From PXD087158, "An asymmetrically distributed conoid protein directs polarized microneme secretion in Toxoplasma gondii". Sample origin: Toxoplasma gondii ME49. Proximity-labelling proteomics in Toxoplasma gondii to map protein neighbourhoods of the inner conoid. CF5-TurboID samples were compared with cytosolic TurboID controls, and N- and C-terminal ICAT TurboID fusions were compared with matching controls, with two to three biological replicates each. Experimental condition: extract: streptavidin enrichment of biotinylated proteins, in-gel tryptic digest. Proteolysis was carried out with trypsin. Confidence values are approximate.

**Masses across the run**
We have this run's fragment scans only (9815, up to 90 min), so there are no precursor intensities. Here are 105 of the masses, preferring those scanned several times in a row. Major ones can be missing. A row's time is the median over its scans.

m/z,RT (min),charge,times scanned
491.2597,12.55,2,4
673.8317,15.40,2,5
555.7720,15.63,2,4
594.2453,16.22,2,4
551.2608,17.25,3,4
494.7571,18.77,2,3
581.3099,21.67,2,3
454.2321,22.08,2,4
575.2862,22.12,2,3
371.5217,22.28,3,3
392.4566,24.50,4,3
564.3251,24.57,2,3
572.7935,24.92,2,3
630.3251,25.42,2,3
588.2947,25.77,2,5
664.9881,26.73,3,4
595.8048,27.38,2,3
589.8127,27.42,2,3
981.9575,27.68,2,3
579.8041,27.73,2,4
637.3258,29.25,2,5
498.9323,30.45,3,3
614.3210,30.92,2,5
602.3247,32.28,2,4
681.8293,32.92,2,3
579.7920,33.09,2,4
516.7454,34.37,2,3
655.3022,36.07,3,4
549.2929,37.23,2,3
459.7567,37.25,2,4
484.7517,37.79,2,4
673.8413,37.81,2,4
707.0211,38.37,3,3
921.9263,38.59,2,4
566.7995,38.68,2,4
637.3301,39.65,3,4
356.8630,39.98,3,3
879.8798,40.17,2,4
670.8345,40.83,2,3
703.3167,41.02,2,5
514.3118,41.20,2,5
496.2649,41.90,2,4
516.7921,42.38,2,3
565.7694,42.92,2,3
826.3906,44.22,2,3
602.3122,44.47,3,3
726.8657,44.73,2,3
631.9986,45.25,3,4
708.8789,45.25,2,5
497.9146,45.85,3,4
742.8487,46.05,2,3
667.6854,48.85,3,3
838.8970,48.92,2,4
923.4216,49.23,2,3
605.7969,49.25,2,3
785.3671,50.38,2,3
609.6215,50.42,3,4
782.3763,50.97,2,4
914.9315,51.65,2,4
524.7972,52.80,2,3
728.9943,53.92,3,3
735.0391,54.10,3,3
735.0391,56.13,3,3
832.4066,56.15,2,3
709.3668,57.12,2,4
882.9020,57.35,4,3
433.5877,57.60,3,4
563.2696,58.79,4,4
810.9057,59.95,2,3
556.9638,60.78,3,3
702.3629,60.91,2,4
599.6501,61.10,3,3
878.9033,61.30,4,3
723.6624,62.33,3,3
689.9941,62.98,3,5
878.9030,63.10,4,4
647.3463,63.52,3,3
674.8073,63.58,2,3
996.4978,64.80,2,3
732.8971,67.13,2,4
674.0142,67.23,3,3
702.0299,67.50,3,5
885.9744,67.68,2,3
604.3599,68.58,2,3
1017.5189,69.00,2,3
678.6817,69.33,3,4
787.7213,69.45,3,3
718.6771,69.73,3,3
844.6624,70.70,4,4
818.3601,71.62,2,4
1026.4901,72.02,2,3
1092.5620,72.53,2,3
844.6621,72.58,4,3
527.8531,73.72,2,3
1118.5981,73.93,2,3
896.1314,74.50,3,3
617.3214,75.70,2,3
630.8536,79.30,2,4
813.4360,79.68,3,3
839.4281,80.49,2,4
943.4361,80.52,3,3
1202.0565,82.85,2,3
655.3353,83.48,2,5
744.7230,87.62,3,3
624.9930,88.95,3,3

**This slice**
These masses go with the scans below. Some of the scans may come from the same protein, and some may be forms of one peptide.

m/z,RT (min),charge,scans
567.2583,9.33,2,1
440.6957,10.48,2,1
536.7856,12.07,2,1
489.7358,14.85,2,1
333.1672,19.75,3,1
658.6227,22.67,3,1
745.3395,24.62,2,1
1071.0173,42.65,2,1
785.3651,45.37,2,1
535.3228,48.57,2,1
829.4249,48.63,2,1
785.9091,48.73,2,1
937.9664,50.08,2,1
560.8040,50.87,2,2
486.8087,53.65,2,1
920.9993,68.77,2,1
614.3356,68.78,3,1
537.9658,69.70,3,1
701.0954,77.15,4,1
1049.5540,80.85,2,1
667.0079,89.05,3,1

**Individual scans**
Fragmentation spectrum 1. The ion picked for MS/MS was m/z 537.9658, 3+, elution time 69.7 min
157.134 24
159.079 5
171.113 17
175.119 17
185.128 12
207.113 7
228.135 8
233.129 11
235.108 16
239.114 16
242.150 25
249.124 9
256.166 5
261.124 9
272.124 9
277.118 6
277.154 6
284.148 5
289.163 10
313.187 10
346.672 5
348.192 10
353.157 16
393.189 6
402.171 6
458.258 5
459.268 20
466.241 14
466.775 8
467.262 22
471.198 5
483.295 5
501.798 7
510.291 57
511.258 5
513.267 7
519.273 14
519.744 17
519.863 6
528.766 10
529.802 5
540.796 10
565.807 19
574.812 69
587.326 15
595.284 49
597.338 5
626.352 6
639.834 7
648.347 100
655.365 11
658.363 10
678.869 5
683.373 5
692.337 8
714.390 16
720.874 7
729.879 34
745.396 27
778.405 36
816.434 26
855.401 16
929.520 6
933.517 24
First choice: GLAAVAAEIASAQGLGGR
Match confidence: 99%
Fragment matches:
157.134 24 unknown
159.079 5 unknown
171.113 17 b2
175.119 17 y1
185.128 12 unknown
207.113 7 unknown
228.135 8 unknown
233.129 11 unknown
235.108 16 unknown
239.114 16 unknown
242.150 25 b3
249.124 9 unknown
256.166 5 unknown
261.124 9 unknown
272.124 9 unknown
277.118 6 unknown
277.154 6 unknown
284.148 5 unknown
289.163 10 y3
313.187 10 b4
346.672 5 unknown
348.192 10 unknown
353.157 16 unknown
393.189 6 unknown
402.171 6 unknown
458.258 5 unknown
459.268 20 y5
466.241 14 unknown
466.775 8 unknown
467.262 22 unknown
471.198 5 unknown
483.295 5 b6
501.798 7 unknown
510.291 57 unknown
511.258 5 unknown
513.267 7 unknown
519.273 14 unknown
519.744 17 unknown
519.863 6 unknown
528.766 10 unknown
529.802 5 unknown
540.796 10 unknown
565.807 19 unknown
574.812 69 unknown
587.326 15 y6
595.284 49 unknown
597.338 5 unknown
626.352 6 unknown
639.834 7 unknown
648.347 100 unknown
655.365 11 unknown
658.363 10 y7
678.869 5 unknown
683.373 5 b8
692.337 8 unknown
714.390 16 unknown
720.874 7 unknown
729.879 34 unknown
745.396 27 y8
778.405 36 unknown
816.434 26 y9
855.401 16 unknown
929.520 6 y10
933.517 24 unknown
Probable co-eluting peptide: THNLEPYFESFINNLRR (4+), giving b2 239.114 | b3 353.157 | b4 466.241 | b5 595.284 | b6 692.337 | b7 855.401

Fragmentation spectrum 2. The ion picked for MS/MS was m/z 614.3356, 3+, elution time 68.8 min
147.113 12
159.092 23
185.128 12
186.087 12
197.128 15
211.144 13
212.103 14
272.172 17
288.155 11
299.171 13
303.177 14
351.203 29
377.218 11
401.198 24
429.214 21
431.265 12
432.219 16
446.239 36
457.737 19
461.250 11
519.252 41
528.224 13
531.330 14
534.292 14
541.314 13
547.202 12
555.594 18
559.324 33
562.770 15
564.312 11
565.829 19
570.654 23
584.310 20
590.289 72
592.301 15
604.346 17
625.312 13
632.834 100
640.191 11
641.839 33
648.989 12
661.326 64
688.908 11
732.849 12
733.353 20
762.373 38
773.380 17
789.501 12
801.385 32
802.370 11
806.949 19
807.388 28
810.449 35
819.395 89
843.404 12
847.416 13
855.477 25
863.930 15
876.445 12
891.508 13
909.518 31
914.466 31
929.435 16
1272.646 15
First choice: QGLFLPPGVLGTAASEQR
Match confidence: 99%
Fragment matches:
147.113 12 unknown
159.092 23 unknown
185.128 12 unknown
186.087 12 b2
197.128 15 unknown
211.144 13 internal-LP
212.103 14 unknown
272.172 17 unknown
288.155 11 unknown
299.171 13 b3
303.177 14 y2
351.203 29 internal-PPGV
377.218 11 unknown
401.198 24 y8-H2O++
429.214 21 b4-NH3
431.265 12 internal-GLFL
432.219 16 y3
446.239 36 b4
457.737 19 y9-H2O++
461.250 11 unknown
519.252 41 y4
528.224 13 unknown
531.330 14 a5
534.292 14 unknown
541.314 13 b5-H2O
547.202 12 unknown
555.594 18 unknown
559.324 33 b5
562.770 15 unknown
564.312 11 unknown
565.829 19 unknown
570.654 23 unknown
584.310 20 y12-H2O++
590.289 72 y5
592.301 15 unknown
604.346 17 unknown
625.312 13 unknown
632.834 100 y13-H2O++
640.191 11 unknown
641.839 33 y13++
648.989 12 unknown
661.326 64 y6
688.908 11 unknown
732.849 12 unknown
733.353 20 unknown
762.373 38 y7
773.380 17 unknown
789.501 12 unknown
801.385 32 y8-H2O
802.370 11 y8-NH3
806.949 19 unknown
807.388 28 unknown
810.449 35 b8
819.395 89 y8
843.404 12 unknown
847.416 13 unknown
855.477 25 unknown
863.930 15 unknown
876.445 12 unknown
891.508 13 b9-H2O
909.518 31 b9
914.466 31 y9-H2O
929.435 16 unknown
1272.646 15 unknown

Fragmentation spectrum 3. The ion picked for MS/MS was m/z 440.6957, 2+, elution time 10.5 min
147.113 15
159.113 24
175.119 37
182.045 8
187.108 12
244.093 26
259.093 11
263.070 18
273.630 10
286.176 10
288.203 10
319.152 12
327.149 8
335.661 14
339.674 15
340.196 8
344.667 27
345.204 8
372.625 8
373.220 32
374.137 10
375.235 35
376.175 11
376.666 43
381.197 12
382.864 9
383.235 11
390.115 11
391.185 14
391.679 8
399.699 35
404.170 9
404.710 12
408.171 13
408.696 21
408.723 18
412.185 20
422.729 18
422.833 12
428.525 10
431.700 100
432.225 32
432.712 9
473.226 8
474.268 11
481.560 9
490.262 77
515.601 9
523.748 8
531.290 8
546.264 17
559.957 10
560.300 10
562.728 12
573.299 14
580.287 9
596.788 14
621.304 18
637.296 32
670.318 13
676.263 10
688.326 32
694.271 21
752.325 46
First choice: GADM(+15.99)DSLR
Match confidence: 99%
Fragment matches:
147.113 15 unknown
159.113 24 unknown
175.119 37 y1
182.045 8 unknown
187.108 12 unknown
244.093 26 b3
259.093 11 unknown
263.070 18 unknown
273.630 10 unknown
286.176 10 unknown
288.203 10 y2
319.152 12 y5++
327.149 8 unknown
335.661 14 unknown
339.674 15 unknown
340.196 8 unknown
344.667 27 y6-CH4SO++
345.204 8 unknown
372.625 8 unknown
373.220 32 unknown
374.137 10 unknown
375.235 35 y3
376.175 11 unknown
376.666 43 y6++
381.197 12 unknown
382.864 9 unknown
383.235 11 unknown
390.115 11 unknown
391.185 14 unknown
391.679 8 unknown
399.699 35 unknown
404.170 9 unknown
404.710 12 unknown
408.171 13 unknown
408.696 21 p-CH4SO++
408.723 18 unknown
412.185 20 y7++
422.729 18 unknown
422.833 12 unknown
428.525 10 unknown
431.700 100 unknown
432.225 32 unknown
432.712 9 unknown
473.226 8 unknown
474.268 11 unknown
481.560 9 unknown
490.262 77 y4
515.601 9 unknown
523.748 8 unknown
531.290 8 unknown
546.264 17 unknown
559.957 10 unknown
560.300 10 unknown
562.728 12 unknown
573.299 14 y5-CH4SO
580.287 9 unknown
596.788 14 unknown
621.304 18 unknown
637.296 32 y5
670.318 13 unknown
676.263 10 unknown
688.326 32 y6-CH4SO
694.271 21 unknown
752.325 46 y6

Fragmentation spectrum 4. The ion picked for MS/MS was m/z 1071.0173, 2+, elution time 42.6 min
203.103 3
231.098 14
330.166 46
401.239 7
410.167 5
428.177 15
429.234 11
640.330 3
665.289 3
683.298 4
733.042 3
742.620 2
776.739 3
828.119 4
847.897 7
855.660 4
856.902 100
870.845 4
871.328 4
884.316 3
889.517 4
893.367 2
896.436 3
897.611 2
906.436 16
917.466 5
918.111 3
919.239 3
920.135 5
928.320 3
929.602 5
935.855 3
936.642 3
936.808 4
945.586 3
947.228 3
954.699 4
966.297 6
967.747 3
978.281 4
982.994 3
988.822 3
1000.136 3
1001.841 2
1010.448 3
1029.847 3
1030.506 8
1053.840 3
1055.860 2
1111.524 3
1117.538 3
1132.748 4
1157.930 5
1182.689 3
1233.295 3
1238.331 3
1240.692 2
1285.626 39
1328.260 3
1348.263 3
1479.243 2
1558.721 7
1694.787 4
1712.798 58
First choice: TEVVPGGSEPASPTALEEGDAK
Match confidence: 90%
Fragment matches:
203.103 3 a2
231.098 14 b2
330.166 46 b3
401.239 7 a4
410.167 5 unknown
428.177 15 internal-PGGSE
429.234 11 b4
640.330 3 b7
665.289 3 unknown
683.298 4 unknown
733.042 3 unknown
742.620 2 unknown
776.739 3 unknown
828.119 4 unknown
847.897 7 y18-H2O++
855.660 4 unknown
856.902 100 y18++
870.845 4 unknown
871.328 4 unknown
884.316 3 unknown
889.517 4 unknown
893.367 2 unknown
896.436 3 unknown
897.611 2 unknown
906.436 16 y19++
917.466 5 unknown
918.111 3 unknown
919.239 3 unknown
920.135 5 unknown
928.320 3 unknown
929.602 5 unknown
935.855 3 unknown
936.642 3 unknown
936.808 4 unknown
945.586 3 unknown
947.228 3 unknown
954.699 4 unknown
966.297 6 unknown
967.747 3 unknown
978.281 4 unknown
982.994 3 unknown
988.822 3 unknown
1000.136 3 unknown
1001.841 2 unknown
1010.448 3 unknown
1029.847 3 unknown
1030.506 8 y10
1053.840 3 unknown
1055.860 2 unknown
1111.524 3 b12
1117.538 3 y11
1132.748 4 unknown
1157.930 5 unknown
1182.689 3 unknown
1233.295 3 unknown
1238.331 3 unknown
1240.692 2 unknown
1285.626 39 y13
1328.260 3 unknown
1348.263 3 unknown
1479.243 2 unknown
1558.721 7 y16
1694.787 4 y18-H2O
1712.798 58 y18

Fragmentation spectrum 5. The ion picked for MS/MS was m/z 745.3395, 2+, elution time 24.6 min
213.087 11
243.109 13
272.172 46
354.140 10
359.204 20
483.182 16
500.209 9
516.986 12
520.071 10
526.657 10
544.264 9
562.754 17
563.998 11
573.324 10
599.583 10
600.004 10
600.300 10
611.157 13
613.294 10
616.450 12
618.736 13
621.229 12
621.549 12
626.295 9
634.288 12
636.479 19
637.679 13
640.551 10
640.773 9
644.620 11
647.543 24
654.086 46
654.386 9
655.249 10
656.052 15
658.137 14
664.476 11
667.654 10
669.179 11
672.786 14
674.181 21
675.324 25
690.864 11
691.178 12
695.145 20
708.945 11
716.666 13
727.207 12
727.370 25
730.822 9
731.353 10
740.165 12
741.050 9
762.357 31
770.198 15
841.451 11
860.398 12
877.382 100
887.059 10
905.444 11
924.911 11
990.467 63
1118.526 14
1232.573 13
First choice: GAENQLDSGMQSPR
Match confidence: 99%
Fragment matches:
213.087 11 unknown
243.109 13 unknown
272.172 46 y2
354.140 10 b4-H2O
359.204 20 y3
483.182 16 b5-NH3
500.209 9 b5
516.986 12 unknown
520.071 10 unknown
526.657 10 unknown
544.264 9 unknown
562.754 17 unknown
563.998 11 unknown
573.324 10 unknown
599.583 10 unknown
600.004 10 unknown
600.300 10 unknown
611.157 13 unknown
613.294 10 b6
616.450 12 unknown
618.736 13 unknown
621.229 12 unknown
621.549 12 unknown
626.295 9 unknown
634.288 12 unknown
636.479 19 unknown
637.679 13 unknown
640.551 10 unknown
640.773 9 unknown
644.620 11 unknown
647.543 24 unknown
654.086 46 unknown
654.386 9 unknown
655.249 10 unknown
656.052 15 unknown
658.137 14 unknown
664.476 11 unknown
667.654 10 unknown
669.179 11 unknown
672.786 14 unknown
674.181 21 unknown
675.324 25 y6
690.864 11 unknown
691.178 12 unknown
695.145 20 unknown
708.945 11 unknown
716.666 13 unknown
727.207 12 unknown
727.370 25 unknown
730.822 9 unknown
731.353 10 unknown
740.165 12 unknown
741.050 9 unknown
762.357 31 y7
770.198 15 unknown
841.451 11 unknown
860.398 12 unknown
877.382 100 y8
887.059 10 unknown
905.444 11 unknown
924.911 11 unknown
990.467 63 y9
1118.526 14 y10
1232.573 13 y11

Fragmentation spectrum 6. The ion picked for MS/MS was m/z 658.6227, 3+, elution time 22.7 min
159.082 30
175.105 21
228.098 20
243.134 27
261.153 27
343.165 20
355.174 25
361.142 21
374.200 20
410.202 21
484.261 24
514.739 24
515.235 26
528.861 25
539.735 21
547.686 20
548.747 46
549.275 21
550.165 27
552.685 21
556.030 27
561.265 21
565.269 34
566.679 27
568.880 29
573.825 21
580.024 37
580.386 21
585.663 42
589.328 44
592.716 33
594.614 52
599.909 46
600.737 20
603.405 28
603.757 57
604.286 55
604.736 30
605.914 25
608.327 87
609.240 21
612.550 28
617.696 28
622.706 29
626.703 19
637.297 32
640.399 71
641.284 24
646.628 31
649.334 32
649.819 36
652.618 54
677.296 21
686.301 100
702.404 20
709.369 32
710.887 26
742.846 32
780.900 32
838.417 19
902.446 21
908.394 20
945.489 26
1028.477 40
First choice: GTSDELM(+15.99)QEEETPHAAGR
Match confidence: 90%
Fragment matches:
159.082 30 unknown
175.105 21 unknown
228.098 20 b3-H2O
243.134 27 unknown
261.153 27 unknown
343.165 20 unknown
355.174 25 unknown
361.142 21 b4
374.200 20 unknown
410.202 21 unknown
484.261 24 unknown
514.739 24 unknown
515.235 26 unknown
528.861 25 unknown
539.735 21 unknown
547.686 20 unknown
548.747 46 y10++
549.275 21 unknown
550.165 27 unknown
552.685 21 unknown
556.030 27 unknown
561.265 21 unknown
565.269 34 unknown
566.679 27 unknown
568.880 29 unknown
573.825 21 unknown
580.024 37 unknown
580.386 21 unknown
585.663 42 unknown
589.328 44 unknown
592.716 33 unknown
594.614 52 unknown
599.909 46 unknown
600.737 20 unknown
603.405 28 unknown
603.757 57 unknown
604.286 55 unknown
604.736 30 unknown
605.914 25 unknown
608.327 87 y6
609.240 21 unknown
612.550 28 unknown
617.696 28 unknown
622.706 29 unknown
626.703 19 unknown
637.297 32 unknown
640.399 71 unknown
641.284 24 unknown
646.628 31 unknown
649.334 32 unknown
649.819 36 unknown
652.618 54 p-H2O+++
677.296 21 y12-H2O++
686.301 100 y12++
702.404 20 unknown
709.369 32 y7
710.887 26 unknown
742.846 32 y13++
780.900 32 unknown
838.417 19 y8
902.446 21 unknown
908.394 20 y16++
945.489 26 unknown
1028.477 40 unknown

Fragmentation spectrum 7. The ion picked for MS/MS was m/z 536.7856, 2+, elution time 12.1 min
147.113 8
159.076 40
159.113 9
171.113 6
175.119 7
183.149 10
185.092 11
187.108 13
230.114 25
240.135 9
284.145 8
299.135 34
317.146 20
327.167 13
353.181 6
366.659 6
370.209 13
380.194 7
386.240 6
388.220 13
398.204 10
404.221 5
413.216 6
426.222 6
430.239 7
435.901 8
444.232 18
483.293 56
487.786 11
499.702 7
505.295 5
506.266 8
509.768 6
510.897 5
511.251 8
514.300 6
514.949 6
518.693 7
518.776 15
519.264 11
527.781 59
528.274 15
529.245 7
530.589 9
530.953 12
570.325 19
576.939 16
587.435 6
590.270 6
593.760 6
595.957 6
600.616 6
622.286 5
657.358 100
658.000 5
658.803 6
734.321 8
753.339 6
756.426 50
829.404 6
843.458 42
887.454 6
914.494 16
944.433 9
First choice: TGASVSSPPAAK
Match confidence: 99%
Fragment matches:
147.113 8 y1
159.076 40 b2
159.113 9 internal-SV-CO
171.113 6 unknown
175.119 7 unknown
183.149 10 unknown
185.092 11 internal-SP
187.108 13 internal-SV
230.114 25 b3
240.135 9 internal-PAA
284.145 8 unknown
299.135 34 b4-H2O
317.146 20 b4
327.167 13 unknown
353.181 6 internal-SPPA
366.659 6 unknown
370.209 13 unknown
380.194 7 unknown
386.240 6 y4
388.220 13 unknown
398.204 10 b5-H2O
404.221 5 unknown
413.216 6 unknown
426.222 6 unknown
430.239 7 unknown
435.901 8 unknown
444.232 18 unknown
483.293 56 y5
487.786 11 unknown
499.702 7 unknown
505.295 5 unknown
506.266 8 unknown
509.768 6 unknown
510.897 5 unknown
511.251 8 unknown
514.300 6 unknown
514.949 6 unknown
518.693 7 unknown
518.776 15 unknown
519.264 11 unknown
527.781 59 p-H2O++
528.274 15 p-NH3++
529.245 7 unknown
530.589 9 unknown
530.953 12 unknown
570.325 19 y6
576.939 16 unknown
587.435 6 unknown
590.270 6 unknown
593.760 6 unknown
595.957 6 unknown
600.616 6 unknown
622.286 5 unknown
657.358 100 y7
658.000 5 unknown
658.803 6 unknown
734.321 8 unknown
753.339 6 unknown
756.426 50 y8
829.404 6 unknown
843.458 42 y9
887.454 6 unknown
914.494 16 y10
944.433 9 unknown

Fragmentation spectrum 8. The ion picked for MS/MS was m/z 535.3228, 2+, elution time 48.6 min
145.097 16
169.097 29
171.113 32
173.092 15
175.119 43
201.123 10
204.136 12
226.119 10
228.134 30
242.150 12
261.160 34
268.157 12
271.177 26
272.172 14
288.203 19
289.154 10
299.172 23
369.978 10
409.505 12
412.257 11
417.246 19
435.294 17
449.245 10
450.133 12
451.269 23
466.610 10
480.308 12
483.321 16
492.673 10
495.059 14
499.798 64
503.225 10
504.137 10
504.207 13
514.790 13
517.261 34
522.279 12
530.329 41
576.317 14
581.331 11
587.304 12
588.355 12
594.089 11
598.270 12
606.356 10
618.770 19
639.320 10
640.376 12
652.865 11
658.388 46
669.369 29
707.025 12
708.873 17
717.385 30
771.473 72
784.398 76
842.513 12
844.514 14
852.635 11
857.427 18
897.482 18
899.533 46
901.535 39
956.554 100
First choice: IGGALQIELR
Match confidence: 99%
Fragment matches:
145.097 16 unknown
169.097 29 unknown
171.113 32 b2
173.092 15 unknown
175.119 43 y1
201.123 10 unknown
204.136 12 unknown
226.119 10 unknown
228.134 30 b3
242.150 12 internal-GAL
261.160 34 unknown
268.157 12 unknown
271.177 26 y2-NH3
272.172 14 unknown
288.203 19 y2
289.154 10 unknown
299.172 23 b4
369.978 10 unknown
409.505 12 unknown
412.257 11 b5
417.246 19 y3
435.294 17 unknown
449.245 10 unknown
450.133 12 unknown
451.269 23 unknown
466.610 10 unknown
480.308 12 unknown
483.321 16 unknown
492.673 10 unknown
495.059 14 unknown
499.798 64 unknown
503.225 10 unknown
504.137 10 unknown
504.207 13 unknown
514.790 13 unknown
517.261 34 unknown
522.279 12 unknown
530.329 41 y4
576.317 14 unknown
581.331 11 unknown
587.304 12 unknown
588.355 12 unknown
594.089 11 unknown
598.270 12 unknown
606.356 10 unknown
618.770 19 unknown
639.320 10 unknown
640.376 12 y5-H2O
652.865 11 unknown
658.388 46 y5
669.369 29 unknown
707.025 12 unknown
708.873 17 unknown
717.385 30 unknown
771.473 72 y6
784.398 76 unknown
842.513 12 y7
844.514 14 unknown
852.635 11 unknown
857.427 18 unknown
897.482 18 unknown
899.533 46 y8
901.535 39 unknown
956.554 100 y9

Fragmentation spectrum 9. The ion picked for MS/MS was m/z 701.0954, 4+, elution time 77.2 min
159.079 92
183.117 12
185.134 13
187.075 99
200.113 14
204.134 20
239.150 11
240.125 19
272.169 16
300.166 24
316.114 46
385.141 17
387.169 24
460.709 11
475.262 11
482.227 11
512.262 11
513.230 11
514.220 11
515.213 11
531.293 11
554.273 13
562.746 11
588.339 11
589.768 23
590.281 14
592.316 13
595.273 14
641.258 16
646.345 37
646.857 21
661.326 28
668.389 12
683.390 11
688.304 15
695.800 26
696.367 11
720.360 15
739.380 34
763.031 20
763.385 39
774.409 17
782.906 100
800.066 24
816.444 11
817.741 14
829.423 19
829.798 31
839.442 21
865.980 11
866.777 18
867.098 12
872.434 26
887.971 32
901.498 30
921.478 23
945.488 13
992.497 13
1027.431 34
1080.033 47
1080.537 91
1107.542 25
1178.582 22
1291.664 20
First choice: DAEAQKPGDDPLSSVLADAFLADRDGK
Match confidence: 99%
Fragment matches:
159.079 92 a2
183.117 12 unknown
185.134 13 unknown
187.075 99 unknown
200.113 14 unknown
204.134 20 y2
239.150 11 unknown
240.125 19 unknown
272.169 16 unknown
300.166 24 unknown
316.114 46 b3
385.141 17 unknown
387.169 24 unknown
460.709 11 unknown
475.262 11 y4
482.227 11 unknown
512.262 11 unknown
513.230 11 unknown
514.220 11 b10++
515.213 11 b5
531.293 11 unknown
554.273 13 y10++
562.746 11 b11++
588.339 11 unknown
589.768 23 unknown
590.281 14 unknown
592.316 13 y17+++
595.273 14 internal-PGDDPL
641.258 16 unknown
646.345 37 unknown
646.857 21 unknown
661.326 28 y6
668.389 12 unknown
683.390 11 unknown
688.304 15 unknown
695.800 26 unknown
696.367 11 unknown
720.360 15 y21+++
739.380 34 y14++
763.031 20 unknown
763.385 39 unknown
774.409 17 y7
782.906 100 y15++
800.066 24 unknown
816.444 11 unknown
817.741 14 unknown
829.423 19 y24+++
829.798 31 unknown
839.442 21 y16++
865.980 11 unknown
866.777 18 unknown
867.098 12 unknown
872.434 26 y25+++
887.971 32 y17++
901.498 30 unknown
921.478 23 y8
945.488 13 y18++
992.497 13 unknown
1027.431 34 b10
1080.033 47 y21++
1080.537 91 y21++ isotope
1107.542 25 y10
1178.582 22 y11
1291.664 20 y12

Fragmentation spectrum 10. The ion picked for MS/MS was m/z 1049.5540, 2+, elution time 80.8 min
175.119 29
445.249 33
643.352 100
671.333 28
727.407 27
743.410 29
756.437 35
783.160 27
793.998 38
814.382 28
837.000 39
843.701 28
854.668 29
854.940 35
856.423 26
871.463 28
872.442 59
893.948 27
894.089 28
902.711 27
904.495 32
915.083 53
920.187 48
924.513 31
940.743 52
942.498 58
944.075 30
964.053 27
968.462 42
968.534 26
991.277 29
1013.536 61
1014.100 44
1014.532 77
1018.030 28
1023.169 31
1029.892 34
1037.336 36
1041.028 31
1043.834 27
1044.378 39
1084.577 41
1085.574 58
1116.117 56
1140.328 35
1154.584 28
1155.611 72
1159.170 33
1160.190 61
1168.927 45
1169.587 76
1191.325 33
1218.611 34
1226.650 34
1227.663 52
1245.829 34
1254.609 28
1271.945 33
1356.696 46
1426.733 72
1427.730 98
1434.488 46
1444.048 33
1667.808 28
First choice: SLMLQVAEAAAAADIGPGASVR
Match confidence: 99%
Fragment matches:
175.119 29 y1
445.249 33 b4
643.352 100 y7
671.333 28 unknown
727.407 27 unknown
743.410 29 b7
756.437 35 y8
783.160 27 unknown
793.998 38 unknown
814.382 28 unknown
837.000 39 unknown
843.701 28 unknown
854.668 29 unknown
854.940 35 unknown
856.423 26 unknown
871.463 28 y9
872.442 59 unknown
893.948 27 unknown
894.089 28 unknown
902.711 27 unknown
904.495 32 unknown
915.083 53 unknown
920.187 48 unknown
924.513 31 unknown
940.743 52 unknown
942.498 58 y10
944.075 30 unknown
964.053 27 unknown
968.462 42 unknown
968.534 26 unknown
991.277 29 unknown
1013.536 61 y11
1014.100 44 unknown
1014.532 77 b10
1018.030 28 unknown
1023.169 31 unknown
1029.892 34 unknown
1037.336 36 unknown
1041.028 31 p-NH3++
1043.834 27 unknown
1044.378 39 unknown
1084.577 41 y12
1085.574 58 b11
1116.117 56 unknown
1140.328 35 unknown
1154.584 28 unknown
1155.611 72 y13
1159.170 33 unknown
1160.190 61 unknown
1168.927 45 unknown
1169.587 76 unknown
1191.325 33 unknown
1218.611 34 unknown
1226.650 34 y14
1227.663 52 unknown
1245.829 34 unknown
1254.609 28 unknown
1271.945 33 unknown
1356.696 46 unknown
1426.733 72 y16
1427.730 98 y16 isotope
1434.488 46 unknown
1444.048 33 unknown
1667.808 28 unknown

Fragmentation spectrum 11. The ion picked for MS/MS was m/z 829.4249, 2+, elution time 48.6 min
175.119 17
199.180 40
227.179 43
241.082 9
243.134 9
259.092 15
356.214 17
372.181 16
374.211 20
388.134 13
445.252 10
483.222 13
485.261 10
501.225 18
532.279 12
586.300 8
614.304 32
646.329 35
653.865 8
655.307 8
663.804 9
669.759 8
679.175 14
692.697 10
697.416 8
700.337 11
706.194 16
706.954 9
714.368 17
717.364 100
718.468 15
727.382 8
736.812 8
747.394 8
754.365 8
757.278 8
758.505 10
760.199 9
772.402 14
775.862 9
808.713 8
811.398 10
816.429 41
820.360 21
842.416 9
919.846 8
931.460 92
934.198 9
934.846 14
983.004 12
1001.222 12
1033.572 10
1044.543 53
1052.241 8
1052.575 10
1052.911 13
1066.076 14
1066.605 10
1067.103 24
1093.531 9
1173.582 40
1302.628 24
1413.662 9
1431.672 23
First choice: LLEEELDVANSAQAR
Match confidence: 99%
Fragment matches:
175.119 17 y1
199.180 40 a2
227.179 43 b2
241.082 9 internal-EE-H2O
243.134 9 internal-LE
259.092 15 internal-EE
356.214 17 b3
372.181 16 unknown
374.211 20 y3
388.134 13 internal-EEE
445.252 10 y4
483.222 13 unknown
485.261 10 b4
501.225 18 unknown
532.279 12 y5
586.300 8 unknown
614.304 32 b5
646.329 35 y6
653.865 8 unknown
655.307 8 unknown
663.804 9 unknown
669.759 8 unknown
679.175 14 unknown
692.697 10 unknown
697.416 8 unknown
700.337 11 y7-NH3
706.194 16 unknown
706.954 9 unknown
714.368 17 unknown
717.364 100 y7
718.468 15 unknown
727.382 8 b6
736.812 8 unknown
747.394 8 unknown
754.365 8 unknown
757.278 8 unknown
758.505 10 unknown
760.199 9 unknown
772.402 14 unknown
775.862 9 unknown
808.713 8 unknown
811.398 10 unknown
816.429 41 y8
820.360 21 unknown
842.416 9 b7
919.846 8 unknown
931.460 92 y9
934.198 9 unknown
934.846 14 unknown
983.004 12 unknown
1001.222 12 unknown
1033.572 10 unknown
1044.543 53 y10
1052.241 8 unknown
1052.575 10 unknown
1052.911 13 unknown
1066.076 14 unknown
1066.605 10 unknown
1067.103 24 unknown
1093.531 9 unknown
1173.582 40 y11
1302.628 24 y12
1413.662 9 y13-H2O
1431.672 23 y13

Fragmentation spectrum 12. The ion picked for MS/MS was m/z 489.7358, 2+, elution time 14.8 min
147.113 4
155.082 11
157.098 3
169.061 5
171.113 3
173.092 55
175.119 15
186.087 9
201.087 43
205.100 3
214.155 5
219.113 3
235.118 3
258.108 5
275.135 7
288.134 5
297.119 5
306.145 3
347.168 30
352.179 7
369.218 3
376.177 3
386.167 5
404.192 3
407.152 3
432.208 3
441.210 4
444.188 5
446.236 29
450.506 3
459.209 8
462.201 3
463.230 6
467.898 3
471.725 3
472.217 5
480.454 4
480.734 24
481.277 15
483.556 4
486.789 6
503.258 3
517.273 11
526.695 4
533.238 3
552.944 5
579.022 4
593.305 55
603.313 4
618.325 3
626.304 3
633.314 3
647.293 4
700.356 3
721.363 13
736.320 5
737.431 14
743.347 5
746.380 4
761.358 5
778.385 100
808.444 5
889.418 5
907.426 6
First choice: AEGQFVGDR
Match confidence: 99%
Fragment matches:
147.113 4 unknown
155.082 11 unknown
157.098 3 internal-VG
169.061 5 unknown
171.113 3 unknown
173.092 55 a2
175.119 15 y1
186.087 9 internal-GQ
201.087 43 b2
205.100 3 unknown
214.155 5 unknown
219.113 3 unknown
235.118 3 unknown
258.108 5 b3
275.135 7 unknown
288.134 5 unknown
297.119 5 unknown
306.145 3 unknown
347.168 30 y3
352.179 7 y6-H2O++
369.218 3 unknown
376.177 3 unknown
386.167 5 b4
404.192 3 unknown
407.152 3 unknown
432.208 3 unknown
441.210 4 unknown
444.188 5 unknown
446.236 29 y4
450.506 3 unknown
459.209 8 unknown
462.201 3 internal-EGQF
463.230 6 unknown
467.898 3 unknown
471.725 3 unknown
472.217 5 unknown
480.454 4 unknown
480.734 24 p-H2O++
481.277 15 unknown
483.556 4 unknown
486.789 6 unknown
503.258 3 unknown
517.273 11 unknown
526.695 4 unknown
533.238 3 b5
552.944 5 unknown
579.022 4 unknown
593.305 55 y5
603.313 4 unknown
618.325 3 unknown
626.304 3 unknown
633.314 3 unknown
647.293 4 unknown
700.356 3 unknown
721.363 13 y6
736.320 5 unknown
737.431 14 unknown
743.347 5 unknown
746.380 4 unknown
761.358 5 y7-NH3
778.385 100 y7
808.444 5 unknown
889.418 5 y8-H2O
907.426 6 y8

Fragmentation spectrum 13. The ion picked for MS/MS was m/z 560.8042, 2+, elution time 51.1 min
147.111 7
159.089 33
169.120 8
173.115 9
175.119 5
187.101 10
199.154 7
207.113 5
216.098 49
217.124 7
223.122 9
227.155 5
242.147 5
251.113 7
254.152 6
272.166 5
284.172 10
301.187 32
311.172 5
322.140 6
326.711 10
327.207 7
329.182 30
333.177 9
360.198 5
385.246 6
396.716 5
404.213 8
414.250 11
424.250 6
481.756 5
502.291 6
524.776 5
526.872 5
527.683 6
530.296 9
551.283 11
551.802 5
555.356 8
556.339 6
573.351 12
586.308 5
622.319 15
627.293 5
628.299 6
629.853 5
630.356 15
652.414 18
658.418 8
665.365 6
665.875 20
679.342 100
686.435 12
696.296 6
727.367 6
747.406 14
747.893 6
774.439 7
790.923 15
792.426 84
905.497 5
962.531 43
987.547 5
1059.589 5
First choice: SAGLLGAFAGEK
Match confidence: 99%
Fragment matches:
147.111 7 y1
159.089 33 unknown
169.120 8 unknown
173.115 9 unknown
175.119 5 unknown
187.101 10 unknown
199.154 7 unknown
207.113 5 unknown
216.098 49 b3
217.124 7 unknown
223.122 9 unknown
227.155 5 unknown
242.147 5 unknown
251.113 7 unknown
254.152 6 unknown
272.166 5 unknown
284.172 10 unknown
301.187 32 a4
311.172 5 b4-H2O
322.140 6 unknown
326.711 10 unknown
327.207 7 unknown
329.182 30 b4
333.177 9 y3
360.198 5 unknown
385.246 6 unknown
396.716 5 y8++
404.213 8 y4
414.250 11 unknown
424.250 6 unknown
481.756 5 unknown
502.291 6 unknown
524.776 5 unknown
526.872 5 unknown
527.683 6 unknown
530.296 9 unknown
551.283 11 y5
551.802 5 p-H2O++
555.356 8 unknown
556.339 6 unknown
573.351 12 unknown
586.308 5 unknown
622.319 15 y6
627.293 5 unknown
628.299 6 unknown
629.853 5 unknown
630.356 15 unknown
652.414 18 unknown
658.418 8 unknown
665.365 6 unknown
665.875 20 unknown
679.342 100 y7
686.435 12 unknown
696.296 6 unknown
727.367 6 unknown
747.406 14 unknown
747.893 6 unknown
774.439 7 unknown
790.923 15 unknown
792.426 84 y8
905.497 5 unknown
962.531 43 y10
987.547 5 unknown
1059.589 5 unknown

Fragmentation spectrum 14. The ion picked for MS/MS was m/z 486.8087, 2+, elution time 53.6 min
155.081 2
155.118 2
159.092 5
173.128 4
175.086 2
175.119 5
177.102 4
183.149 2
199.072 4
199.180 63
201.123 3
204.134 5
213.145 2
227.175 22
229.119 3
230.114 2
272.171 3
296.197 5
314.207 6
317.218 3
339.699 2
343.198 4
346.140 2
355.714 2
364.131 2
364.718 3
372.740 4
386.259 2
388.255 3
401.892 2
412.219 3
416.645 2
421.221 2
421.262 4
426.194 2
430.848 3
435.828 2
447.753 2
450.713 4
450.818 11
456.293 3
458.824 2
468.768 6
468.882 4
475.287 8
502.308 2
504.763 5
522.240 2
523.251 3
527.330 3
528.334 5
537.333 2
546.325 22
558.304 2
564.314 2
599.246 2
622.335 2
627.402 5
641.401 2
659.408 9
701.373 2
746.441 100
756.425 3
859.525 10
First choice: LLSLASALGK
Match confidence: 99%
Fragment matches:
155.081 2 unknown
155.118 2 unknown
159.092 5 unknown
173.128 4 internal-LS-CO
175.086 2 unknown
175.119 5 unknown
177.102 4 unknown
183.149 2 unknown
199.072 4 unknown
199.180 63 a2
201.123 3 internal-LS
204.134 5 y2
213.145 2 unknown
227.175 22 b2
229.119 3 unknown
230.114 2 internal-ASA
272.171 3 unknown
296.197 5 b3-H2O
314.207 6 b3
317.218 3 y3
339.699 2 unknown
343.198 4 internal-LASA
346.140 2 unknown
355.714 2 unknown
364.131 2 unknown
364.718 3 y8-H2O++
372.740 4 unknown
386.259 2 unknown
388.255 3 y4
401.892 2 unknown
412.219 3 unknown
416.645 2 unknown
421.221 2 unknown
421.262 4 y9-H2O++
426.194 2 unknown
430.848 3 unknown
435.828 2 unknown
447.753 2 unknown
450.713 4 unknown
450.818 11 unknown
456.293 3 unknown
458.824 2 unknown
468.768 6 unknown
468.882 4 unknown
475.287 8 y5
502.308 2 unknown
504.763 5 unknown
522.240 2 unknown
523.251 3 unknown
527.330 3 unknown
528.334 5 unknown
537.333 2 unknown
546.325 22 y6
558.304 2 unknown
564.314 2 unknown
599.246 2 unknown
622.335 2 unknown
627.402 5 unknown
641.401 2 y7-H2O
659.408 9 y7
701.373 2 unknown
746.441 100 y8
756.425 3 unknown
859.525 10 y9

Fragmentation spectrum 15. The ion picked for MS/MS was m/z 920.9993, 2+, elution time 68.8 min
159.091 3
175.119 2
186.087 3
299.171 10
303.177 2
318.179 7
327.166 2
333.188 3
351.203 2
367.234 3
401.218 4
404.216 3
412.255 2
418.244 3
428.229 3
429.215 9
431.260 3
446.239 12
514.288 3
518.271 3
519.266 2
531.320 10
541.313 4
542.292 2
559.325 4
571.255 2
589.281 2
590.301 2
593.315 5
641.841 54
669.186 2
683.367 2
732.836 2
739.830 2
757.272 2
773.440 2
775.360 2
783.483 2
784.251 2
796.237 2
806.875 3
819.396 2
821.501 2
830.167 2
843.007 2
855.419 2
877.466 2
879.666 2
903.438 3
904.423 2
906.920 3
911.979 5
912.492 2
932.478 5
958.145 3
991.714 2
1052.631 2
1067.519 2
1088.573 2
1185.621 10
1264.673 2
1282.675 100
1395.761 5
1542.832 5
Same neutral mass as scan 2, at another charge and at about the same time. Shared peaks include scan 2's b2, b3, b4, b5, y2, y8 and y13++.
First choice: QGLFLPPGVLGTAASEQR
Match confidence: 99%
Fragment matches:
159.091 3 unknown
175.119 2 y1
186.087 3 b2
299.171 10 b3
303.177 2 y2
318.179 7 internal-GLF
327.166 2 unknown
333.188 3 unknown
351.203 2 internal-PPGV
367.234 3 internal-PGVL
401.218 4 unknown
404.216 3 unknown
412.255 2 unknown
418.244 3 a4
428.229 3 b4-H2O
429.215 9 b4-NH3
431.260 3 unknown
446.239 12 b4
514.288 3 unknown
518.271 3 unknown
519.266 2 unknown
531.320 10 unknown
541.313 4 b5-H2O
542.292 2 b5-NH3
559.325 4 b5
571.255 2 unknown
589.281 2 unknown
590.301 2 unknown
593.315 5 y12++
641.841 54 y13++
669.186 2 unknown
683.367 2 unknown
732.836 2 unknown
739.830 2 unknown
757.272 2 unknown
773.440 2 unknown
775.360 2 unknown
783.483 2 unknown
784.251 2 unknown
796.237 2 unknown
806.875 3 unknown
819.396 2 y8
821.501 2 unknown
830.167 2 unknown
843.007 2 unknown
855.419 2 unknown
877.466 2 unknown
879.666 2 unknown
903.438 3 unknown
904.423 2 unknown
906.920 3 unknown
911.979 5 unknown
912.492 2 p-NH3++
932.478 5 y9
958.145 3 unknown
991.714 2 unknown
1052.631 2 unknown
1067.519 2 unknown
1088.573 2 y11
1185.621 10 y12
1264.673 2 y13-H2O
1282.675 100 y13
1395.761 5 y14
1542.832 5 y15

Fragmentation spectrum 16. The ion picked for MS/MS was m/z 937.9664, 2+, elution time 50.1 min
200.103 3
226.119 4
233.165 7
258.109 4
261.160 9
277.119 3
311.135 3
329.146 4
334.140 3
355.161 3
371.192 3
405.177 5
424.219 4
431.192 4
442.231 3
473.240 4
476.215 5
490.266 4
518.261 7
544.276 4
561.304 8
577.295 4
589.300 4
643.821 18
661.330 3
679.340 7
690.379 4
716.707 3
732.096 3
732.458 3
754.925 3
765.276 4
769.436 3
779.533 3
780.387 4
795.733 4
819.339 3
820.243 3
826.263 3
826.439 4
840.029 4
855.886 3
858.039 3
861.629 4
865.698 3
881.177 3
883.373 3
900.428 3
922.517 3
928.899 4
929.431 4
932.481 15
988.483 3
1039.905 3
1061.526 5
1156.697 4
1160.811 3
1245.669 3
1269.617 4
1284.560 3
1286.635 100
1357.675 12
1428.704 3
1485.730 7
First choice: LFEGAAPQEGGQLSDLSR
Match confidence: 99%
Fragment matches:
200.103 3 internal-GAA
226.119 4 internal-PQ
233.165 7 a2
258.109 4 internal-QE
261.160 9 b2
277.119 3 internal-FE
311.135 3 unknown
329.146 4 internal-EGAA
334.140 3 internal-FEG
355.161 3 internal-PQE
371.192 3 unknown
405.177 5 internal-FEGA
424.219 4 unknown
431.192 4 unknown
442.231 3 unknown
473.240 4 y4-NH3
476.215 5 unknown
490.266 4 y4
518.261 7 b5
544.276 4 unknown
561.304 8 a6
577.295 4 y5
589.300 4 b6
643.821 18 y12++
661.330 3 unknown
679.340 7 y13++
690.379 4 y6
716.707 3 unknown
732.096 3 unknown
732.458 3 unknown
754.925 3 unknown
765.276 4 unknown
769.436 3 unknown
779.533 3 unknown
780.387 4 unknown
795.733 4 unknown
819.339 3 unknown
820.243 3 unknown
826.263 3 unknown
826.439 4 unknown
840.029 4 unknown
855.886 3 unknown
858.039 3 unknown
861.629 4 unknown
865.698 3 unknown
881.177 3 unknown
883.373 3 unknown
900.428 3 unknown
922.517 3 unknown
928.899 4 unknown
929.431 4 unknown
932.481 15 y9
988.483 3 unknown
1039.905 3 unknown
1061.526 5 y10
1156.697 4 unknown
1160.811 3 unknown
1245.669 3 unknown
1269.617 4 y12-NH3
1284.560 3 unknown
1286.635 100 y12
1357.675 12 y13
1428.704 3 y14
1485.730 7 y15

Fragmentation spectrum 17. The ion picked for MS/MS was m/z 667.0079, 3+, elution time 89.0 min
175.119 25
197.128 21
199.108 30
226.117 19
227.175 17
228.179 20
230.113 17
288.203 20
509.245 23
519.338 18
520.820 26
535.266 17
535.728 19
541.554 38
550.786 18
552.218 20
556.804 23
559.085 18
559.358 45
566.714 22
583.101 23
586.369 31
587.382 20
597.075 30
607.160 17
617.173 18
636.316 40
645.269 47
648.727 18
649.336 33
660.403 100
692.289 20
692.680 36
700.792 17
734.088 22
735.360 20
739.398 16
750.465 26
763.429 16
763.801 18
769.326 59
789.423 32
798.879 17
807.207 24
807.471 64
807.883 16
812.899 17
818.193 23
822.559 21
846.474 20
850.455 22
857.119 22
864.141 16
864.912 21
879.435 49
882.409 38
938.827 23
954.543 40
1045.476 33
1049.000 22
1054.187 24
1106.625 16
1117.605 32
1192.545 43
First choice: GENHSPFIYFFTSALLR
Match confidence: 99%
Fragment matches:
175.119 25 y1
197.128 21 unknown
199.108 30 unknown
226.117 19 unknown
227.175 17 unknown
228.179 20 unknown
230.113 17 unknown
288.203 20 y2
509.245 23 unknown
519.338 18 unknown
520.820 26 unknown
535.266 17 unknown
535.728 19 unknown
541.554 38 unknown
550.786 18 y9-NH3++
552.218 20 unknown
556.804 23 unknown
559.085 18 unknown
559.358 45 y5
566.714 22 unknown
583.101 23 unknown
586.369 31 unknown
587.382 20 unknown
597.075 30 unknown
607.160 17 unknown
617.173 18 unknown
636.316 40 unknown
645.269 47 unknown
648.727 18 unknown
649.336 33 unknown
660.403 100 y6
692.289 20 unknown
692.680 36 unknown
700.792 17 unknown
734.088 22 unknown
735.360 20 unknown
739.398 16 unknown
750.465 26 unknown
763.429 16 unknown
763.801 18 unknown
769.326 59 b7
789.423 32 unknown
798.879 17 unknown
807.207 24 unknown
807.471 64 y7
807.883 16 unknown
812.899 17 unknown
818.193 23 unknown
822.559 21 unknown
846.474 20 unknown
850.455 22 unknown
857.119 22 unknown
864.141 16 unknown
864.912 21 unknown
879.435 49 unknown
882.409 38 b8
938.827 23 unknown
954.543 40 y8
1045.476 33 b9
1049.000 22 unknown
1054.187 24 unknown
1106.625 16 unknown
1117.605 32 y9
1192.545 43 b10

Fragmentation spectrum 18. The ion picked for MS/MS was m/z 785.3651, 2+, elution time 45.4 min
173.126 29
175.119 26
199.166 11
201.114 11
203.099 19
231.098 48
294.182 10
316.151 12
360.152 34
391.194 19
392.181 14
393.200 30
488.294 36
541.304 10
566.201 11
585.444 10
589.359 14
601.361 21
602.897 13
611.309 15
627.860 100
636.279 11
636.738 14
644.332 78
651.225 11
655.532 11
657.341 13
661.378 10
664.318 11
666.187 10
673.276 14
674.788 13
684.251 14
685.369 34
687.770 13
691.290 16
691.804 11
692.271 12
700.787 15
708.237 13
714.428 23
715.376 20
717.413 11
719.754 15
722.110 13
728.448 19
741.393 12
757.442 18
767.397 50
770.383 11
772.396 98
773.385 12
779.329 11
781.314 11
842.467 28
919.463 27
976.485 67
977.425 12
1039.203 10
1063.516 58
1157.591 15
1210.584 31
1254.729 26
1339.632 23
First choice: TEEFSGFGAPGVSER
Match confidence: 99%
Fragment matches:
173.126 29 unknown
175.119 26 y1
199.166 11 unknown
201.114 11 unknown
203.099 19 unknown
231.098 48 b2
294.182 10 unknown
316.151 12 internal-VSE
360.152 34 unknown
391.194 19 y3
392.181 14 unknown
393.200 30 unknown
488.294 36 unknown
541.304 10 unknown
566.201 11 unknown
585.444 10 unknown
589.359 14 unknown
601.361 21 unknown
602.897 13 unknown
611.309 15 unknown
627.860 100 unknown
636.279 11 unknown
636.738 14 unknown
644.332 78 y6
651.225 11 unknown
655.532 11 unknown
657.341 13 unknown
661.378 10 unknown
664.318 11 unknown
666.187 10 unknown
673.276 14 unknown
674.788 13 unknown
684.251 14 unknown
685.369 34 unknown
687.770 13 unknown
691.290 16 unknown
691.804 11 unknown
692.271 12 unknown
700.787 15 unknown
708.237 13 unknown
714.428 23 unknown
715.376 20 y7
717.413 11 unknown
719.754 15 unknown
722.110 13 unknown
728.448 19 unknown
741.393 12 unknown
757.442 18 unknown
767.397 50 unknown
770.383 11 unknown
772.396 98 y8
773.385 12 unknown
779.329 11 unknown
781.314 11 unknown
842.467 28 unknown
919.463 27 y9
976.485 67 y10
977.425 12 unknown
1039.203 10 unknown
1063.516 58 y11
1157.591 15 unknown
1210.584 31 y12
1254.729 26 unknown
1339.632 23 y13

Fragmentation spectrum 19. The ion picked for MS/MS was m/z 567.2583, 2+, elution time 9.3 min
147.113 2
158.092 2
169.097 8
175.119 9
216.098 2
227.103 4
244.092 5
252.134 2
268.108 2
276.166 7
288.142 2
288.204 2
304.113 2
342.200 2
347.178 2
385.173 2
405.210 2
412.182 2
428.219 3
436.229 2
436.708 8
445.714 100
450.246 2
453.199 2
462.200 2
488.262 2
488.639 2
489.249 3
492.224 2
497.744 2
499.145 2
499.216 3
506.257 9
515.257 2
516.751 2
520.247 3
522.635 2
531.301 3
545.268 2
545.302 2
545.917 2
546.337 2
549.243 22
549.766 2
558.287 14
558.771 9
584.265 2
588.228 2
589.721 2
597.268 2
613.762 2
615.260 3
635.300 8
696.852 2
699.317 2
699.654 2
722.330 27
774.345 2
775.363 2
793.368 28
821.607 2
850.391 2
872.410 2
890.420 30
First choice: GGEPASETETR
Match confidence: 99%
Fragment matches:
147.113 2 unknown
158.092 2 y1-NH3
169.097 8 internal-PA
175.119 9 y1
216.098 2 a3
227.103 4 internal-EP
244.092 5 b3
252.134 2 unknown
268.108 2 unknown
276.166 7 y2
288.142 2 unknown
288.204 2 unknown
304.113 2 unknown
342.200 2 unknown
347.178 2 unknown
385.173 2 internal-EPAS
405.210 2 y3
412.182 2 b5
428.219 3 unknown
436.229 2 unknown
436.708 8 y8-H2O++
445.714 100 y8++
450.246 2 unknown
453.199 2 unknown
462.200 2 unknown
488.262 2 unknown
488.639 2 unknown
489.249 3 unknown
492.224 2 unknown
497.744 2 unknown
499.145 2 unknown
499.216 3 b6
506.257 9 y4
515.257 2 unknown
516.751 2 unknown
520.247 3 unknown
522.635 2 unknown
531.301 3 unknown
545.268 2 unknown
545.302 2 unknown
545.917 2 unknown
546.337 2 unknown
549.243 22 unknown
549.766 2 unknown
558.287 14 unknown
558.771 9 unknown
584.265 2 unknown
588.228 2 unknown
589.721 2 unknown
597.268 2 unknown
613.762 2 unknown
615.260 3 internal-PASETE
635.300 8 y5
696.852 2 unknown
699.317 2 unknown
699.654 2 unknown
722.330 27 y6
774.345 2 unknown
775.363 2 y7-H2O
793.368 28 y7
821.607 2 unknown
850.391 2 unknown
872.410 2 y8-H2O
890.420 30 y8

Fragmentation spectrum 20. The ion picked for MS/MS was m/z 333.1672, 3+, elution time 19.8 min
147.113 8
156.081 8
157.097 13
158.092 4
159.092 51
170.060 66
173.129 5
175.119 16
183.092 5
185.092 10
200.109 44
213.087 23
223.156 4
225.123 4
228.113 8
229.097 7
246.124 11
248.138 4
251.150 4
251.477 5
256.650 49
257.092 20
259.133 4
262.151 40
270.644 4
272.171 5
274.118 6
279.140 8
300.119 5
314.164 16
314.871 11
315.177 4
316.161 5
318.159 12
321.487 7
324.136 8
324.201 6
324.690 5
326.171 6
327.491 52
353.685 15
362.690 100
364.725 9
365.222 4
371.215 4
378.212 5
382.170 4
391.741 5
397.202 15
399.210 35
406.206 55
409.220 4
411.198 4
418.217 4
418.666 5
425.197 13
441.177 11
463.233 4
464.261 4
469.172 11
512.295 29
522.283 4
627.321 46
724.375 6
First choice: WSPDLHSR
Match confidence: 99%
Fragment matches:
147.113 8 unknown
156.081 8 unknown
157.097 13 internal-SP-CO
158.092 4 y1-NH3
159.092 51 W immonium
170.060 66 unknown
173.129 5 unknown
175.119 16 y1
183.092 5 unknown
185.092 10 internal-SP
200.109 44 y3++
213.087 23 internal-PD
223.156 4 internal-LH-CO
225.123 4 unknown
228.113 8 unknown
229.097 7 unknown
246.124 11 a2
248.138 4 y4-NH3++
251.150 4 internal-LH
251.477 5 unknown
256.650 49 y4++
257.092 20 unknown
259.133 4 unknown
262.151 40 y2
270.644 4 unknown
272.171 5 unknown
274.118 6 b2
279.140 8 unknown
300.119 5 internal-SPD
314.164 16 y5++
314.871 11 unknown
315.177 4 unknown
316.161 5 unknown
318.159 12 unknown
321.487 7 unknown
324.136 8 unknown
324.201 6 unknown
324.690 5 unknown
326.171 6 internal-PDL
327.491 52 p-NH3+++
353.685 15 y6-H2O++
362.690 100 y6++
364.725 9 unknown
365.222 4 unknown
371.215 4 unknown
378.212 5 unknown
382.170 4 unknown
391.741 5 unknown
397.202 15 y7-H2O++
399.210 35 y3
406.206 55 y7++
409.220 4 unknown
411.198 4 unknown
418.217 4 unknown
418.666 5 unknown
425.197 13 unknown
441.177 11 unknown
463.233 4 internal-PDLH
464.261 4 unknown
469.172 11 unknown
512.295 29 y4
522.283 4 unknown
627.321 46 y5
724.375 6 y6

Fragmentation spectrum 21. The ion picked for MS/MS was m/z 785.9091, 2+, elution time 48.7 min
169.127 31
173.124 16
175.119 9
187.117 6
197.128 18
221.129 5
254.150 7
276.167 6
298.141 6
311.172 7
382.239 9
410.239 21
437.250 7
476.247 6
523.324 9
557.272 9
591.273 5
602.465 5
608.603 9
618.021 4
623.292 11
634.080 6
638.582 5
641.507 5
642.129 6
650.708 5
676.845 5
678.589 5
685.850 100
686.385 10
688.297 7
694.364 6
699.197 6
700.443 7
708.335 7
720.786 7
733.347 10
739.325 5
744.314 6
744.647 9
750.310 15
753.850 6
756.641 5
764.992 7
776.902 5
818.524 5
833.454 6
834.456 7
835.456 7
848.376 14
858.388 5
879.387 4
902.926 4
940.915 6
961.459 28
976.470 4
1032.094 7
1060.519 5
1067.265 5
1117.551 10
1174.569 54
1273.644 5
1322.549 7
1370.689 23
First choice: TVPVGGVLDAADAETR
Match confidence: 99%
Fragment matches:
169.127 31 unknown
173.124 16 unknown
175.119 9 y1
187.117 6 unknown
197.128 18 internal-VP
221.129 5 unknown
254.150 7 internal-PVG
276.167 6 y2
298.141 6 unknown
311.172 7 internal-PVGG
382.239 9 unknown
410.239 21 internal-PVGGV
437.250 7 unknown
476.247 6 y4
523.324 9 internal-PVGGVL
557.272 9 unknown
591.273 5 y5
602.465 5 unknown
608.603 9 unknown
618.021 4 unknown
623.292 11 unknown
634.080 6 unknown
638.582 5 unknown
641.507 5 unknown
642.129 6 unknown
650.708 5 unknown
676.845 5 y14-H2O++
678.589 5 unknown
685.850 100 y14++
686.385 10 unknown
688.297 7 unknown
694.364 6 unknown
699.197 6 unknown
700.443 7 unknown
708.335 7 unknown
720.786 7 unknown
733.347 10 y7
739.325 5 unknown
744.314 6 unknown
744.647 9 unknown
750.310 15 unknown
753.850 6 unknown
756.641 5 unknown
764.992 7 unknown
776.902 5 p-H2O++
818.524 5 unknown
833.454 6 unknown
834.456 7 unknown
835.456 7 unknown
848.376 14 y8
858.388 5 unknown
879.387 4 unknown
902.926 4 unknown
940.915 6 unknown
961.459 28 y9
976.470 4 unknown
1032.094 7 unknown
1060.519 5 y10
1067.265 5 unknown
1117.551 10 y11
1174.569 54 y12
1273.644 5 y13
1322.549 7 unknown
1370.689 23 y14

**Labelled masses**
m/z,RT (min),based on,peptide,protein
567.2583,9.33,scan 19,GGEPASETETR,Uncharacterized protein (S8FA25)
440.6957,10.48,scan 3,GADM(+15.99)DSLR,Uncharacterized protein (S8FA25)
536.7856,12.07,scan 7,TGASVSSPPAAK,Thioesterase domain-containing protein (S8F5I9)
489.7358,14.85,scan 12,AEGQFVGDR,Uncharacterized protein (S8FA25)
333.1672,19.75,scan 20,WSPDLHSR,GAPM2B
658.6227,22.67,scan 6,GTSDELM(+15.99)QEEETPHAAGR,Uncharacterized protein (S8FA25)
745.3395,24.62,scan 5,GAENQLDSGMQSPR,Uncharacterized protein (S8FA25)
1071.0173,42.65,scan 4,TEVVPGGSEPASPTALEEGDAK,Uncharacterized protein (S8FA25)
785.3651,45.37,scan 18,TEEFSGFGAPGVSER,Uncharacterized protein (S8FA25)
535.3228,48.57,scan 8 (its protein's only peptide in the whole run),IGGALQIELR,C2 domain-containing protein (A0A125YU56) (rests on one peptide)
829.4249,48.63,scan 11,LLEEELDVANSAQAR,Uncharacterized protein (S8FA25)
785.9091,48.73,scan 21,TVPVGGVLDAADAETR,Thioesterase domain-containing protein (S8F5I9)
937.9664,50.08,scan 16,LFEGAAPQEGGQLSDLSR,Uncharacterized protein (S8FA25)
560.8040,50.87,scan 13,SAGLLGAFAGEK,Uncharacterized protein (S8FA25)
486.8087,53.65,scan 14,LLSLASALGK,Uncharacterized protein (S8FA25)
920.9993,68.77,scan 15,QGLFLPPGVLGTAASEQR,Uncharacterized protein (S8FA25)
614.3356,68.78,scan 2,QGLFLPPGVLGTAASEQR,Uncharacterized protein (S8FA25)
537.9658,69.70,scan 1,GLAAVAAEIASAQGLGGR,Uncharacterized protein (S8FA25)
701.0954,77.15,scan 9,DAEAQKPGDDPLSSVLADAFLADRDGK,Uncharacterized protein (S8FA25)
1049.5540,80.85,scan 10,SLMLQVAEAAAAADIGPGASVR,Uncharacterized protein (S8FA25)
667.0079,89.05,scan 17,GENHSPFIYFFTSALLR,GAPM2B

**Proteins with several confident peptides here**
- Scans 1, 2, 3, 4, 5, 6, 9, 10, 11, 12, 13, 14, 15, 16, 18 and 19: 15 peptides of Uncharacterized protein (TGME49_243460, S8FA25). These scans cover residues 345-366, 376-402, 428-445, 455-473, 599-610, 1008-1043, 1141-1155, 1220-1282, 1399-1412 and 1836-1846 of its 2011 residues.
- Scans 7 and 21: 2 peptides of Thioesterase domain-containing protein (TGME49_285710, S8F5I9). These scans cover residues 56-71 and 171-182 of its 330 residues.
- Scans 17 and 20: 2 peptides of Glideosome-associated protein with multiple-membrane spans GAPM2B (GAPM2B, S8F2F5). These scans cover residues 75-91 and 304-311 of its 426 residues.